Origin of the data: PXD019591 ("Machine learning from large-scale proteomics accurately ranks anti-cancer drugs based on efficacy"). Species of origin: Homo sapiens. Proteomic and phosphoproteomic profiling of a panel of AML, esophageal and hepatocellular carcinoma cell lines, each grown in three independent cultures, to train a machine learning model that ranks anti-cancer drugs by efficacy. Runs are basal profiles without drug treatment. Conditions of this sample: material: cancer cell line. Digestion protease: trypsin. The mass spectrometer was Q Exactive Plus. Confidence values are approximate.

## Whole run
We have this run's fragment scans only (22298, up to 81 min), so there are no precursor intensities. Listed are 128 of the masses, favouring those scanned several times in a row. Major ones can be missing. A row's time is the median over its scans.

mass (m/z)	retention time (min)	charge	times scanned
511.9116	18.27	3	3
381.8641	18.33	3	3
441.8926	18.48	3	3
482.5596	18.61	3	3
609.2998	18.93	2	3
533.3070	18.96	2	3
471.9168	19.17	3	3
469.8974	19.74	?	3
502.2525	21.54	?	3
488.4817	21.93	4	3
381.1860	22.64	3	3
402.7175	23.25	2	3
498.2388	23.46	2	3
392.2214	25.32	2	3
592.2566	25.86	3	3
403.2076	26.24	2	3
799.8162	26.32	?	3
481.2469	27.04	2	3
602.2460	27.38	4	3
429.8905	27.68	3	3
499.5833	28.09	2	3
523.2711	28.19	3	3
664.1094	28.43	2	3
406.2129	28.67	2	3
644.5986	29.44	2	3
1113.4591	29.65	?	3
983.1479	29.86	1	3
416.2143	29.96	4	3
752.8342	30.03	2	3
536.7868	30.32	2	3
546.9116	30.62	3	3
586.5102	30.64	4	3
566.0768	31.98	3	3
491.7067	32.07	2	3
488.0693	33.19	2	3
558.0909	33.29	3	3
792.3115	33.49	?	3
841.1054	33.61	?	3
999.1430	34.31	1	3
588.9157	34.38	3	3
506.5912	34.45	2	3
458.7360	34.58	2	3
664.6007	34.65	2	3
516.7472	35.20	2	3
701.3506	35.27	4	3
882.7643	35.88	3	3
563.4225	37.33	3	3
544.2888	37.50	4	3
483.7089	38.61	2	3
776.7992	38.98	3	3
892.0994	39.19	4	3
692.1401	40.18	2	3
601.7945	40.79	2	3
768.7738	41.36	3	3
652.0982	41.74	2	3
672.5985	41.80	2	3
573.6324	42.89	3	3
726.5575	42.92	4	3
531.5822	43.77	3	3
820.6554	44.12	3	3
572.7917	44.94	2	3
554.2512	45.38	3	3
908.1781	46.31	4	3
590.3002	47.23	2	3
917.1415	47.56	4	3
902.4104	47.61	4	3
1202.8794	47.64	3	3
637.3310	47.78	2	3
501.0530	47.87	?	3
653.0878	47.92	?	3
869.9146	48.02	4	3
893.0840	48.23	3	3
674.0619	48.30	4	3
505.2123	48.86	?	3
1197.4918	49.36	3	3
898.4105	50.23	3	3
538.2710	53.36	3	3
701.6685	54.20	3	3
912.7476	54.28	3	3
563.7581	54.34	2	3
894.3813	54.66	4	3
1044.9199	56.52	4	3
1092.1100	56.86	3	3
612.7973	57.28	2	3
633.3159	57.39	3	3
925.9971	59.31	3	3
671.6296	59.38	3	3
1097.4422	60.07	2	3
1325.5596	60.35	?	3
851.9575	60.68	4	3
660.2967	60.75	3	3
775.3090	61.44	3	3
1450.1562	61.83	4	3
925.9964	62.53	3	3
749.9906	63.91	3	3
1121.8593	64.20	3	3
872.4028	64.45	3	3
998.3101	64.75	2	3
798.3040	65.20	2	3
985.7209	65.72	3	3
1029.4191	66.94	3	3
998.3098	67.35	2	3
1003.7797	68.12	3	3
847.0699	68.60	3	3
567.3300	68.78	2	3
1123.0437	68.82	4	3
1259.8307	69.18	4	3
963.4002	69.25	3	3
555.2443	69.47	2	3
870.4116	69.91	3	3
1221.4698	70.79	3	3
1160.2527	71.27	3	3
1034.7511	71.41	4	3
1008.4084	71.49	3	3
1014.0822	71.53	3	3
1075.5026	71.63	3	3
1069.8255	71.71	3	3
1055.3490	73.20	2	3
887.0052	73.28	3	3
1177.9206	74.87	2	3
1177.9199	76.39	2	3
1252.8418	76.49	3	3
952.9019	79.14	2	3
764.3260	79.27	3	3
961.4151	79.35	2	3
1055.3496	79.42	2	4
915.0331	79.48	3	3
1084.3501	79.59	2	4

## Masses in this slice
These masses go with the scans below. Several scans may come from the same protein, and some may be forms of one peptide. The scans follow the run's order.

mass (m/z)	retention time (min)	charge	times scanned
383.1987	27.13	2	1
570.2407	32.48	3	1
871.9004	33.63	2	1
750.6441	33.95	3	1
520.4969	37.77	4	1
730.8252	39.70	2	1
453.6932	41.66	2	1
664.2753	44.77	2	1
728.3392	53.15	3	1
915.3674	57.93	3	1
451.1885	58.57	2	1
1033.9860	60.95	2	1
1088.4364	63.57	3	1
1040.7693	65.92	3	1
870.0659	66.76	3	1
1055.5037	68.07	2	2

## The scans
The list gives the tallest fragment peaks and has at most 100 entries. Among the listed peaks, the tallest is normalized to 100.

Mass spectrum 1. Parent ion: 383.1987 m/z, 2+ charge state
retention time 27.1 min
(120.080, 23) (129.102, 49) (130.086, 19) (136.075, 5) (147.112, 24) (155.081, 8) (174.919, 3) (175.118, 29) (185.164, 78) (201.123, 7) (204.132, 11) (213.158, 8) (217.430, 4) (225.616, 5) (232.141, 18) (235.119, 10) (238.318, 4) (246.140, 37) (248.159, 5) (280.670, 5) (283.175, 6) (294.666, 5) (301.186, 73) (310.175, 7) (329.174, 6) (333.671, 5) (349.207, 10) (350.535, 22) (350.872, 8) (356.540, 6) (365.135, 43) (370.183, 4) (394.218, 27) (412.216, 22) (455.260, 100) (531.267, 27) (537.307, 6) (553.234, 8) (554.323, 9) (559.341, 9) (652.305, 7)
Peak labels: 147.112 y1 +K; 204.132 y2 +G; 301.186 y3 +P; 553.234 y5 +AT(+79.97); 652.305 y6 +V; 213.158 b2 +LV; 129.102 y1-H2O; 130.086 y1-NH3; 283.175 y3-H2O; 455.260 y5-H3PO4; 554.323 y6-H3PO4; 185.164 a2; 155.081 internal PG
Assignment: LVAT(+79.97)PGK
Estimated confidence: high

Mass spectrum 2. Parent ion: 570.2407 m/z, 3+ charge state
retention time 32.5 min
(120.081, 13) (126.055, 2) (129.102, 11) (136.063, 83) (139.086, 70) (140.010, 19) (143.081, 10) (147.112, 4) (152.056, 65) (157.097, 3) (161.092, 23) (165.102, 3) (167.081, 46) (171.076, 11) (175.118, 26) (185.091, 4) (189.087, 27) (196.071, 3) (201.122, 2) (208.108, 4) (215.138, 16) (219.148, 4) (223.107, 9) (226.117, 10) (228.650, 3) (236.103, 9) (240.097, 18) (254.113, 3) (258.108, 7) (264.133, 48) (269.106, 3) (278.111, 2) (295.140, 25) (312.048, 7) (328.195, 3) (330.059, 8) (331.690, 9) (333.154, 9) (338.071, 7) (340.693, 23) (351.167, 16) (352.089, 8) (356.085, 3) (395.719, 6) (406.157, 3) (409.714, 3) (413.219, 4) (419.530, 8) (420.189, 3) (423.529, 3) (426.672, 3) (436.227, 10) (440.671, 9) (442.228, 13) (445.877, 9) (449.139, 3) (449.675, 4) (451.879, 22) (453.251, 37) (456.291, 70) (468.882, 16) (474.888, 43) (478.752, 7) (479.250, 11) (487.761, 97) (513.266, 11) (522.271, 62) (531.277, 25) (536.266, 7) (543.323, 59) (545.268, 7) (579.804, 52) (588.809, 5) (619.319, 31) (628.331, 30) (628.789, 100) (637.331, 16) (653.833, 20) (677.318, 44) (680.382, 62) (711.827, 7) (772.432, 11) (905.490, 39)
Peak labels: 175.118 y1 +R; 456.291 y4 +PAL; 228.650 y4++; 543.323 y5 +S; 680.382 y6 +H; 340.693 y6++; 905.490 y8 +PQ; 453.251 y8++; 628.789 y11++ +PSS(+79.97); 677.318 y12++ +P; 451.879 y12+++; 189.087 b2 +TS; 356.085 b3 +S(+79.97); 331.690 y6-H2O++; 395.719 y7-H2O++; 487.761 y9-H3PO4++; 531.277 y10-H3PO4++; 579.804 y11-H3PO4++; 628.331 y12-H3PO4++; 711.827 y13-H3PO4++; 171.076 b2-H2O; 258.108 b3-H3PO4; 338.071 b3-H2O; 161.092 a2; 157.097 internal PS-CO; 167.081 internal PS-H2O; 185.091 internal PS; 226.117 internal PQ; 352.089 internal SS(+79.97)P; 449.139 internal SS(+79.97)PP
Assignment: TSS(+79.97)PPSS(+79.97)PQHSPALR
Estimated confidence: fairly high

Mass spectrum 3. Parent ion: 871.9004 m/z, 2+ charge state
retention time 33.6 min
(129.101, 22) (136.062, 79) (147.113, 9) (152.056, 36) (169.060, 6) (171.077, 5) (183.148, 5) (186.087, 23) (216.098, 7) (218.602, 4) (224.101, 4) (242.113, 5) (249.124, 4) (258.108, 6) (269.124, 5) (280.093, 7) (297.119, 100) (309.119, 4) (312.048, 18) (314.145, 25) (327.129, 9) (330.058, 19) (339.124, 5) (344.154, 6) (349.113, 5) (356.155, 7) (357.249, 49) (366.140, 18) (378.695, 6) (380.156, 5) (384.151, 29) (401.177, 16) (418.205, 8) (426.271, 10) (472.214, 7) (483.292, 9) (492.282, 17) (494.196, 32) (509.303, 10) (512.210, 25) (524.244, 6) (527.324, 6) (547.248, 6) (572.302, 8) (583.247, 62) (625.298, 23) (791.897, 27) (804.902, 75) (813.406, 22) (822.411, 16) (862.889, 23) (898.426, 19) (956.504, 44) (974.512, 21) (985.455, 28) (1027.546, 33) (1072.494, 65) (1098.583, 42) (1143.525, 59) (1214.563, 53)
Peak labels: 147.113 y1 +K; 357.249 y3 +PI; 524.244 y4 +S(+79.97); 625.298 y5 +T; 898.426 y8 +SSV; 985.455 y9 +S; 1072.494 y10 +S; 1143.525 y11 +A; 1214.563 y12 +A; 186.087 b2 +QG; 314.145 b3 +Q; 401.177 b4 +S; 129.101 y1-H2O; 426.271 y4-H3PO4; 974.512 y10-H3PO4; 169.060 b2-NH3; 297.119 b3-NH3; 384.151 b4-NH3; 512.210 b5-NH3; 583.247 b6-NH3; 862.889 precursor-H2O++; 216.098 internal QS; 344.154 internal QSQ
Assignment: QGQSQAASSSSVTS(+79.97)PIK
Estimated confidence: high

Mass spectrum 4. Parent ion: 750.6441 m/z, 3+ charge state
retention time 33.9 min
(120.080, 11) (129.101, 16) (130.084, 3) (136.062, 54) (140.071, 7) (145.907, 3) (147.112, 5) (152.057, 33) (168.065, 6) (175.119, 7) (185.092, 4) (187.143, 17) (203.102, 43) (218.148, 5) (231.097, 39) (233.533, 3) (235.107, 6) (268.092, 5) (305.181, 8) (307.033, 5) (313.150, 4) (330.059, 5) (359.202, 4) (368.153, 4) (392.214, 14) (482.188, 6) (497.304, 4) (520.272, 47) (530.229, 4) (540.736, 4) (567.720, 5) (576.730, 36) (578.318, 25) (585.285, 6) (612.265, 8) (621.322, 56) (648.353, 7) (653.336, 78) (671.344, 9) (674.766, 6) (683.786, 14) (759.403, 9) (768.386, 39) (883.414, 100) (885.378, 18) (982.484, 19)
Peak labels: 147.112 y1 +K; 218.148 y2 +A; 305.181 y3 +S; 392.214 y4 +S; 520.272 y6 +GA; 621.322 y7 +T; 768.386 y8 +F; 883.414 y9 +D; 982.484 y10 +V; 231.097 b2 +TE; 885.378 b9; 129.101 y1-H2O; 130.084 y1-NH3; 674.766 y13-NH3++; 203.102 a2; 120.080 F immonium
Assignment: TEGTAHSSNTS(+79.97)DVDFTGASSAK
Estimated confidence: low
Other possibilities: TEGTAHSSNT(+79.97)SDVDFTGASSAK - very low; TEGTAHSS(+79.97)NTSDVDFTGASSAK - very low; TEGTAHS(+79.97)SNTSDVDFTGASSAK - very low

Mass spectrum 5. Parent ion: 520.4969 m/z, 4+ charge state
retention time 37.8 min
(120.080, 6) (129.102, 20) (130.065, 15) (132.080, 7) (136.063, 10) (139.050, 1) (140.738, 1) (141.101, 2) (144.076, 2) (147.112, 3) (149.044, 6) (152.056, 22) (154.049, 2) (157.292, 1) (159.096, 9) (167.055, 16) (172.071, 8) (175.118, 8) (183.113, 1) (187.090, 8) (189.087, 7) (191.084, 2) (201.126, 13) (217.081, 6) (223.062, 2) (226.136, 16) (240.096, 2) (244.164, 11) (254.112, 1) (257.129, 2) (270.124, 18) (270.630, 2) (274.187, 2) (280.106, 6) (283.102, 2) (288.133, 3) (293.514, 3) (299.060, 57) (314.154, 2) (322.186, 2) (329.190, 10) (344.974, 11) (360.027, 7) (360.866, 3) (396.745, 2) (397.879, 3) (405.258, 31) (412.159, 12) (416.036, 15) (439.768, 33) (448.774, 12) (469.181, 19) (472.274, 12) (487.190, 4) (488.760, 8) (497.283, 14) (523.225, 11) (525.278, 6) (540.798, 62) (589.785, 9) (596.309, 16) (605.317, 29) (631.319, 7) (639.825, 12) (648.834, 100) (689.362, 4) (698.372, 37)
Peak labels: 175.118 y1 +R; 329.190 y3 +PG; 405.258 y7++; 488.760 y8++ +S(+79.97); 589.785 y10++ +SD; 487.190 b4; 396.745 y7-NH3++; 439.768 y8-H3PO4++; 497.283 y9-H3PO4++; 540.798 y10-H3PO4++; 605.317 y11-H3PO4++; 648.834 y12-H3PO4++; 698.372 y13-H3PO4++; 412.159 b3-H2O; 469.181 b4-H2O; 288.133 a2; 144.076 internal NG-CO; 172.071 internal NG; 189.087 internal SE-CO; 217.081 internal SE
Assignment: EWNGVVSESDS(+79.97)PVKRPGR
Estimated confidence: high

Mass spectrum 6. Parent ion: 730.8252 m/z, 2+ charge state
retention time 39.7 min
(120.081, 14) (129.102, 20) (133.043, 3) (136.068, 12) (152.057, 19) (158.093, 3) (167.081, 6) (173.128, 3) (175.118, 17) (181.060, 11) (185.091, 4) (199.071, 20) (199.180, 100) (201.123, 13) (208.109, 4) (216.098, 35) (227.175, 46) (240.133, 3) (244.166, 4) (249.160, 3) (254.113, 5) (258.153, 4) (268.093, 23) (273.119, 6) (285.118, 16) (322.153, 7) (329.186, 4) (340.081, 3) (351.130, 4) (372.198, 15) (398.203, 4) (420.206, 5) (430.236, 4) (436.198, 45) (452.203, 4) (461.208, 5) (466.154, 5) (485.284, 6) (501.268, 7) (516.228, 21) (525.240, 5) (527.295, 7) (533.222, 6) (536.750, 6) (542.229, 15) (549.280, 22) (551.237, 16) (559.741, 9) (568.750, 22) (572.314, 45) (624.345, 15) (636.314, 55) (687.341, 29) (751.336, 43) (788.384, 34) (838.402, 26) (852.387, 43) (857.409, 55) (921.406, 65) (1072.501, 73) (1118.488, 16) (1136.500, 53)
Peak labels: 175.118 y1 +R; 322.153 y2 +M(+15.99); 436.198 y3 +N; 549.280 y4 +L; 636.314 y5 +S; 751.336 y6 +D; 852.387 y7 +T; 227.175 b2 +IL; 158.093 y1-NH3; 372.198 y3-CH4SO; 485.284 y4-CH4SO; 572.314 y5-CH4SO; 687.341 y6-CH4SO; 788.384 y7-CH4SO; 921.406 y8-H3PO4; 461.208 y8-H3PO4++; 525.240 y9-H3PO4++; 1136.500 y10-H3PO4; 568.750 y10-H3PO4++; 199.180 a2; 173.128 internal LS-CO; 201.123 internal LS; 216.098 internal SQ
Assignment: ILSQS(+79.97)TDSLNM(+15.99)R
Estimated confidence: high

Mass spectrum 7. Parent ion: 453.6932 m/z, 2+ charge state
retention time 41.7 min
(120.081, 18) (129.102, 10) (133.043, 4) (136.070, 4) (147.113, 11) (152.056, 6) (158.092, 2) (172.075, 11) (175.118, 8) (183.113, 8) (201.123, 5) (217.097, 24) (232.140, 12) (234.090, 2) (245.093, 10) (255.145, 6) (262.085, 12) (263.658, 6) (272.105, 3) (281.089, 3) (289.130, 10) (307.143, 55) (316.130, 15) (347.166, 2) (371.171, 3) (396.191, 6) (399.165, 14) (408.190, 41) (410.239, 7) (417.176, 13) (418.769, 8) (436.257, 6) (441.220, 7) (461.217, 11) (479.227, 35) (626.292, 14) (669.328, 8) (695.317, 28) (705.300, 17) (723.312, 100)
Peak labels: 147.113 y1 +K; 307.143 y2 +C(+57.02); 408.190 y3 +T; 479.227 y4 +A; 626.292 y5 +F; 281.089 b2 +LS(+79.97); 129.102 y1-H2O; 289.130 y2-H2O; 461.217 y4-H2O; 695.317 y6-H3PO4; 183.113 b2-H3PO4; 120.081 F immonium; 133.043 C(cam) immonium
Assignment: LS(+79.97)FATC(+57.02)K
Estimated confidence: high

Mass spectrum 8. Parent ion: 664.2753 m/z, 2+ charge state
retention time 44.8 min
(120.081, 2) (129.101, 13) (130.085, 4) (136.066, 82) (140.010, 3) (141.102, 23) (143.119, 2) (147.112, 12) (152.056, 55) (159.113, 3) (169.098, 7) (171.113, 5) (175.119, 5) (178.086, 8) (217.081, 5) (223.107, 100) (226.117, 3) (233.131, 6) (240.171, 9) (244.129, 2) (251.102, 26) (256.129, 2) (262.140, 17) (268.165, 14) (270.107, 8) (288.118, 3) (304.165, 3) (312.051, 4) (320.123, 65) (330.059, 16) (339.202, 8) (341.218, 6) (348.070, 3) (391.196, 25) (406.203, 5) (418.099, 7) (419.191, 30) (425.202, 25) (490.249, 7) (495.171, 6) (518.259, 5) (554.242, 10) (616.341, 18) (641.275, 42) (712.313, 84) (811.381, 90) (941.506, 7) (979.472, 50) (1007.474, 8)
Peak labels: 147.112 y1 +K; 262.140 y2 +D; 425.202 y3 +Y; 554.242 y4 +E; 641.275 y5 +S; 712.313 y6 +A; 811.381 y7 +V; 251.102 b2 +SY; 418.099 b3 +S(+79.97); 129.101 y1-H2O; 130.085 y1-NH3; 244.129 y2-H2O; 979.472 y9-H3PO4; 320.123 b3-H3PO4; 419.191 b4-H3PO4; 518.259 b5-H3PO4; 223.107 a2; 143.119 internal VA-CO; 171.113 internal VA; 217.081 internal SE; 270.107 internal ASE-H2O; 288.118 internal ASE; 495.171 internal SEYD
Assignment: SYS(+79.97)VVASEYDK
Estimated confidence: high

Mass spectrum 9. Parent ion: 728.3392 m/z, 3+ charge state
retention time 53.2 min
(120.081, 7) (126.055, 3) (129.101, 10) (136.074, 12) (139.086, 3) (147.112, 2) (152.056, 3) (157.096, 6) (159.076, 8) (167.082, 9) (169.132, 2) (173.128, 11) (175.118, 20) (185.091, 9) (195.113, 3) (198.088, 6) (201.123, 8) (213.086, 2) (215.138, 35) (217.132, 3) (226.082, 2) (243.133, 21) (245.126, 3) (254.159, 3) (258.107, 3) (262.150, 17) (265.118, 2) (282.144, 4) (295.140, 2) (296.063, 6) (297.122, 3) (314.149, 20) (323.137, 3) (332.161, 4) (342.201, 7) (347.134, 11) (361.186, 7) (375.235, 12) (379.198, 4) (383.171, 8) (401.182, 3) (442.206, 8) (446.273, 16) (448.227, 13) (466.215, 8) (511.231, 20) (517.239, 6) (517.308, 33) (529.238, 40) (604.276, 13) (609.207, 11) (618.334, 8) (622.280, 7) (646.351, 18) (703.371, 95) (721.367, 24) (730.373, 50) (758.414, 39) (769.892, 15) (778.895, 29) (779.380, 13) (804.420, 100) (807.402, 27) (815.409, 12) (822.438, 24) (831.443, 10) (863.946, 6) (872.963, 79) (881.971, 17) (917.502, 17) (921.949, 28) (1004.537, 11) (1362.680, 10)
Peak labels: 175.118 y1 +R; 262.150 y2 +S; 375.235 y3 +I; 446.273 y4 +A; 517.308 y5 +A; 646.351 y6 +E; 703.371 y7 +G; 804.420 y8 +T; 917.502 y9 +L; 1004.537 y10 +S; 1362.680 y14; 730.373 y15++ +P; 778.895 y16++ +P; 296.063 b3 +AGS(+79.97); 245.126 y2-NH3; 721.367 y15-H2O++; 769.892 y16-H2O++; 198.088 b3-H3PO4; 295.140 b4-H3PO4; 442.206 b5-H3PO4; 529.238 b6-H3PO4; 609.207 b6-H2O; 157.096 internal SP-CO; 159.076 internal TG; 167.082 internal SP-H2O; 173.128 internal SL-CO; 185.091 internal SP; 195.113 internal PP; 201.123 internal SL; 215.138 internal LT; 258.107 internal GEA; 282.144 internal SPP; 314.149 internal PFS-H2O; 332.161 internal PFS; 379.198 internal SPPP; 120.081 F immonium
Assignment: AGS(+79.97)PFSPPPSSSSLTGEAAISR
Estimated confidence: high

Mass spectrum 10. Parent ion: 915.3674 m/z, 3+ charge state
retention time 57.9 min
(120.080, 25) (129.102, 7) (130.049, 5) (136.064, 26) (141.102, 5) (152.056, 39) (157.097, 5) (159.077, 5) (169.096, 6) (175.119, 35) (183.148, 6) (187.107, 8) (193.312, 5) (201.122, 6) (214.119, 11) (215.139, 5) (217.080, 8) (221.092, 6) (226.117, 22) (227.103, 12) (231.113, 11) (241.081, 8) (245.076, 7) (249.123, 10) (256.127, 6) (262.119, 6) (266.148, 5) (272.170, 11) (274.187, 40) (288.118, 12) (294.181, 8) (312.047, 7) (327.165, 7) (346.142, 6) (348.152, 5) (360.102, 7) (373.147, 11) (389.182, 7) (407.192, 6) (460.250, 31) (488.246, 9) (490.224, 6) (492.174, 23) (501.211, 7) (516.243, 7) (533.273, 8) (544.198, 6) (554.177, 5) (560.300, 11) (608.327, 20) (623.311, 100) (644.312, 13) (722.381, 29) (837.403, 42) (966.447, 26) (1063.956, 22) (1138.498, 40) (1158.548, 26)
Peak labels: 175.119 y1 +R; 274.187 y2 +V; 460.250 y4 +GE; 623.311 y5 +Y; 722.381 y6 +V; 837.403 y7 +D; 966.447 y8 +E; 1138.498 y10 +GD; 221.092 b2 +YG; 533.273 b5 +VNV; 516.243 b5-NH3; 129.102 internal GV-CO; 157.097 internal GV; 214.119 internal VN; 217.080 internal DE-CO; 245.076 internal DE; 360.102 internal DED; 120.080 F immonium
Assignment: YGVNVQFES(+79.97)DEEEGDEDVYGEVR
Estimated confidence: fairly high

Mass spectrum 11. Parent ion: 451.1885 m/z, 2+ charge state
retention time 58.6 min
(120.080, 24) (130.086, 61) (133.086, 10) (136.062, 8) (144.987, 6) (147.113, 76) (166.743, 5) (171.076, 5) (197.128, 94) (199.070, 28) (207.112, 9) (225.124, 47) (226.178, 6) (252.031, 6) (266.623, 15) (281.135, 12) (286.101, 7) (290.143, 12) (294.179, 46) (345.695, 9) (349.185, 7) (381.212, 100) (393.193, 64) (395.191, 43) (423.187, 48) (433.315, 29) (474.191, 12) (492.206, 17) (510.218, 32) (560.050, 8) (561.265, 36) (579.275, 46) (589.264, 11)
Peak labels: 147.113 y1 +K; 294.179 y2 +F; 381.212 y3 +S; 225.124 b2 +(-17.03)-QL; 130.086 y1-NH3; 579.275 y5-H3PO4; 290.143 y5-H3PO4++; 207.112 b2-H2O; 423.187 b4-H3PO4; 510.218 b5-H3PO4; 197.128 a2; 120.080 F immonium
Assignment: (-17.03)-QLS(+79.97)ESFK
Estimated confidence: high

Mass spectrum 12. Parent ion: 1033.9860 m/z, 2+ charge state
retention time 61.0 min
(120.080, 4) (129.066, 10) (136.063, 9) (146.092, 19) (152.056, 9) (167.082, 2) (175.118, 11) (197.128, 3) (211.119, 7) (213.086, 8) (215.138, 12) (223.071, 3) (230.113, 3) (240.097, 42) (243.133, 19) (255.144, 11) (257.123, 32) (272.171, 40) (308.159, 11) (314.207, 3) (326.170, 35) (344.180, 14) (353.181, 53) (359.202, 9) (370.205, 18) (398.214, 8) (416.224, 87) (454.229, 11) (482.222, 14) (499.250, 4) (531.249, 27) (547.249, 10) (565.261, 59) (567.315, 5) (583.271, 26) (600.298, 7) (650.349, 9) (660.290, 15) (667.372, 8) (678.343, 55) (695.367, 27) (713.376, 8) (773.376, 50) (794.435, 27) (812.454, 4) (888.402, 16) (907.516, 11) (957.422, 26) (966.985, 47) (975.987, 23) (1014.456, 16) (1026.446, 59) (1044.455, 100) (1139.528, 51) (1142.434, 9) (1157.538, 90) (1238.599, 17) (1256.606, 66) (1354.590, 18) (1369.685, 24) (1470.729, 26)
Peak labels: 175.118 y1 +R; 272.171 y2 +P; 359.202 y3 +S; 416.224 y4 +G; 531.249 y5 +D; 660.290 y6 +E; 773.376 y7 +L; 888.402 y8 +D; 1142.434 y10 +SS(+79.97); 1354.590 y12 +VL; 257.123 b2 +QQ; 370.205 b3 +L; 499.250 b4 +E; 600.298 b5 +T; 713.376 b6 +L; 812.454 b7 +V; 255.144 y2-NH3; 398.214 y4-H2O; 957.422 y9-H3PO4; 1044.455 y10-H3PO4; 1157.538 y11-H3PO4; 1256.606 y12-H3PO4; 1369.685 y13-H3PO4; 1470.729 y14-H3PO4; 240.097 b2-NH3; 353.181 b3-NH3; 482.222 b4-NH3; 583.271 b5-NH3; 695.367 b6-H2O; 794.435 b7-H2O; 907.516 b8-H2O; 197.128 internal TL-H2O; 215.138 internal TL; 243.133 internal LE; 314.207 internal TLV; 326.170 internal LET-H2O; 344.180 internal LET
Assignment: QQLETLVLSS(+79.97)DLEDGSPR
Estimated confidence: fairly high
Other possibilities: QQLETLVLS(+79.97)SDLEDGSPR - very low

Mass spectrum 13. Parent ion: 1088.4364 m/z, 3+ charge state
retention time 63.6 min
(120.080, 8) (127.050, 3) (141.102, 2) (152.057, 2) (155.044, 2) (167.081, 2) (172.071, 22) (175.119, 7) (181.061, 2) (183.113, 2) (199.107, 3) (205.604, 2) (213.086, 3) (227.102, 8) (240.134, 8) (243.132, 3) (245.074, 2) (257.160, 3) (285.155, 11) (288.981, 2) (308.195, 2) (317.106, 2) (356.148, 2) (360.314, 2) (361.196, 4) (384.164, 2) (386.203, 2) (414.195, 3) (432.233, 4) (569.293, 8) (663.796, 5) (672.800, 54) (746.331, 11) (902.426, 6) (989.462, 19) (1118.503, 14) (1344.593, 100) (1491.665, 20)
Peak labels: 175.119 y1 +R; 361.196 y2 +W; 432.233 y3 +A; 569.293 y4 +H; 902.426 y7 +GFE; 989.462 y8 +S; 1118.503 y9 +E; 1344.593 y11 +PE; 672.800 y11++; 1491.665 y12 +F; 746.331 y12++; 172.071 b2 +GN; 285.155 b3 +I; 414.195 b4 +E; 663.796 y11-H2O++; 155.044 b2-NH3; 257.160 a3; 386.203 a4; 199.107 internal PE-CO; 227.102 internal PE; 243.132 internal IE; 245.074 internal ED; 120.080 F immonium
Assignment: GNIETS(+79.97)SEDEDDTADLFPEESGFEHAWR
Estimated confidence: very low
Other possibilities: GNIETSS(+79.97)EDEDDTADLFPEESGFEHAWR - very low; GNIET(+79.97)SSEDEDDTADLFPEESGFEHAWR - very low; GNIETSSEDEDDT(+79.97)ADLFPEESGFEHAWR - very low

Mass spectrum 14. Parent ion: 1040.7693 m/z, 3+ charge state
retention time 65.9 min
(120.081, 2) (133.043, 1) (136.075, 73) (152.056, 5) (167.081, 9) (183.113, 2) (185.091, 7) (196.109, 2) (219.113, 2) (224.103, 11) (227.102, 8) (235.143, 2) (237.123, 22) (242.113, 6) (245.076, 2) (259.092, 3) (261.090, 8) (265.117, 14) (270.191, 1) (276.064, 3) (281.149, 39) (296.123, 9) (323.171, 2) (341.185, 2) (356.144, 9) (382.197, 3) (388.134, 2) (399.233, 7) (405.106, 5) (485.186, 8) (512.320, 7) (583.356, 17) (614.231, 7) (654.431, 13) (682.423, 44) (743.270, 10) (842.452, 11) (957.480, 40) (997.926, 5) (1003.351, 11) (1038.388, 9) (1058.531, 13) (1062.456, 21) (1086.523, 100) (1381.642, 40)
Peak labels: 281.149 y2 +YV; 382.197 y3 +T; 270.191 b2 +RL; 399.233 b3 +E; 512.320 b4 +L; 583.356 b5 +A; 682.423 b6 +V; 842.452 b7 +C(+57.02); 957.480 b8 +D; 1086.523 b9 +E; 1381.642 b12-H3PO4; 997.926 b17-H3PO4++; 1062.456 b18-H3PO4++; 654.431 a6; 1058.531 a9; 227.102 internal EP; 237.123 internal TY-CO; 245.076 internal DE; 259.092 internal EE; 261.090 internal EM; 265.117 internal TY; 276.064 internal C(+57.02)D; 356.144 internal EPE; 388.134 internal EEE; 405.106 internal C(+57.02)DE; 485.186 internal EPEE; 614.231 internal PEEEE; 743.270 internal PEEEEE; 133.043 C(cam) immonium; 136.075 Y immonium
Assignment: RLELAVC(+57.02)DEPS(+79.97)EPEEEEEMEVGTTYV
Estimated confidence: high

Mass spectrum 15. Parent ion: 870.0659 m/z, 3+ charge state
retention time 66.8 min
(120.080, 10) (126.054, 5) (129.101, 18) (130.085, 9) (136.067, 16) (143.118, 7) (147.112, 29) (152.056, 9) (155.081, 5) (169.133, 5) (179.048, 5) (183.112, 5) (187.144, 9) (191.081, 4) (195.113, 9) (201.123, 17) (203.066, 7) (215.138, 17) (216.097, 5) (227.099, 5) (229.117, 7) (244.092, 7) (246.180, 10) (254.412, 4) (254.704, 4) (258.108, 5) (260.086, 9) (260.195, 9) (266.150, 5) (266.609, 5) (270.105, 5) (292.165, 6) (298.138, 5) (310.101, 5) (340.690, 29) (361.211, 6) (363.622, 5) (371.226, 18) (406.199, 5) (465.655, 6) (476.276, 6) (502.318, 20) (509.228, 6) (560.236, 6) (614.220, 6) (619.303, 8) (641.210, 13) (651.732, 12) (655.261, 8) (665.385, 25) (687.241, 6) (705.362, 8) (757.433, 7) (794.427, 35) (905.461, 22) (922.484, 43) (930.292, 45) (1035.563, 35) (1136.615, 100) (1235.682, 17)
Peak labels: 147.112 y1 +K; 260.195 y2 +L; 502.318 y4 +LE; 665.385 y5 +Y; 794.427 y6 +E; 922.484 y7 +Q; 1035.563 y8 +L; 1136.615 y9 +T; 1235.682 y10 +V; 641.210 b5; 930.292 b8 +SSD; 465.655 b8++; 651.732 b12++; 129.101 y1-H2O; 130.085 y1-NH3; 371.226 y3-H2O; 905.461 y7-NH3; 614.220 b11-H2O++; 183.112 internal LS-H2O; 187.144 internal TL-CO; 201.123 internal LS; 203.066 internal DS; 215.138 internal TL; 229.117 internal DL; 244.092 internal DGA; 258.108 internal QE; 260.086 internal SDG; 406.199 internal EYL
Assignment: ARS(+79.97)MDSSDLSDGAVTLQEYLELK
Estimated confidence: fairly high
Other possibilities: ARSMDS(+79.97)SDLSDGAVTLQEYLELK - very low; ARSMDSS(+79.97)DLSDGAVTLQEYLELK - very low

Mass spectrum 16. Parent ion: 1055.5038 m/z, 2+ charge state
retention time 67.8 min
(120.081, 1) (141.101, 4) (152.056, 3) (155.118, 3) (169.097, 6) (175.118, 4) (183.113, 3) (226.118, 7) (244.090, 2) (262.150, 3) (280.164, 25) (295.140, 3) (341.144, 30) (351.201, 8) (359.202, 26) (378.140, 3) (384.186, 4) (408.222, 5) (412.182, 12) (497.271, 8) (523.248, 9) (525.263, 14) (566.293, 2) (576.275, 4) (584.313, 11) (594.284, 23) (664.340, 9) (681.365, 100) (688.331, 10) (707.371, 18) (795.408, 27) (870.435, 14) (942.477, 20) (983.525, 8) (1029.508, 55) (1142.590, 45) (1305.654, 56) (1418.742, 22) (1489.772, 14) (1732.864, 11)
Peak labels: 175.118 y1 +R; 262.150 y2 +S; 359.202 y3 +P; 584.313 y5 +PQ; 681.365 y6 +P; 795.408 y7 +N; 942.477 y8 +F; 1029.508 y9 +S; 1142.590 y10 +L; 1305.654 y11 +Y; 1418.742 y12 +L; 1489.772 y13 +A; 1732.864 y16 +AGD; 378.140 b3 +S(+79.97)LP; 664.340 y6-NH3; 183.113 b2-H3PO4; 280.164 b3-H3PO4; 351.201 b4-H3PO4; 408.222 b5-H3PO4; 523.248 b6-H3PO4; 594.284 b7-H3PO4; 707.371 b8-H3PO4; 870.435 b9-H3PO4; 983.525 b10-H3PO4; 141.101 internal PA-CO; 169.097 internal PA; 226.118 internal PQ; 244.090 internal AGD; 341.144 internal PAGD; 412.182 internal PAGDA; 525.263 internal PAGDAL; 120.081 F immonium
Assignment: S(+79.97)LPAGDALYLSFNPPQPSR
Estimated confidence: high

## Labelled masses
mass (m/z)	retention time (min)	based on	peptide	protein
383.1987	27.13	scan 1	LVAT(+79.97)PGK	NCL
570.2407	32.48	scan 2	TSS(+79.97)PPSS(+79.97)PQHSPALR	PRDM2
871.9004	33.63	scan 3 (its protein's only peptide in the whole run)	QGQSQAASSSSVTS(+79.97)PIK	CCNT2 (rests on one peptide)
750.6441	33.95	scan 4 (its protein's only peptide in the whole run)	TEGTAHSSNTS(+79.97)DVDFTGASSAK (site uncertain)	MTF2 (rests on one peptide)
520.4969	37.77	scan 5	EWNGVVSESDS(+79.97)PVKRPGR	LIG1
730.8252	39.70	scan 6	ILSQS(+79.97)TDSLNM(+15.99)R	ARHGEF2
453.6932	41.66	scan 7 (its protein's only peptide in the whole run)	LS(+79.97)FATC(+57.02)K	MIS18A (rests on one peptide)
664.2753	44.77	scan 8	SYS(+79.97)VVASEYDK	MYCBP2
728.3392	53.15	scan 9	AGS(+79.97)PFSPPPSSSSLTGEAAISR	PDLIM2
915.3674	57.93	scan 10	YGVNVQFES(+79.97)DEEEGDEDVYGEVR	SNRNP200
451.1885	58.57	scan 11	(-17.03)-QLS(+79.97)ESFK	SSRP1
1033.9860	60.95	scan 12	QQLETLVLSS(+79.97)DLEDGSPR (site uncertain)	CARD9
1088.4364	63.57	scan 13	GNIETS(+79.97)SEDEDDTADLFPEESGFEHAWR (site uncertain)	ESF1
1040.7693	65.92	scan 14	RLELAVC(+57.02)DEPS(+79.97)EPEEEEEMEVGTTYV	MSH6
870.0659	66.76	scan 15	ARS(+79.97)MDSSDLSDGAVTLQEYLELK (site uncertain)	GIT1
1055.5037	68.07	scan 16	S(+79.97)LPAGDALYLSFNPPQPSR	ARHGEF2

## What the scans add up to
- Scans 6 and 16: 2 peptides of Rho guanine nucleotide exchange factor 2 (ARHGEF2, Q92974). These scans cover residues 170-181 and 886-904 of its 986 residues.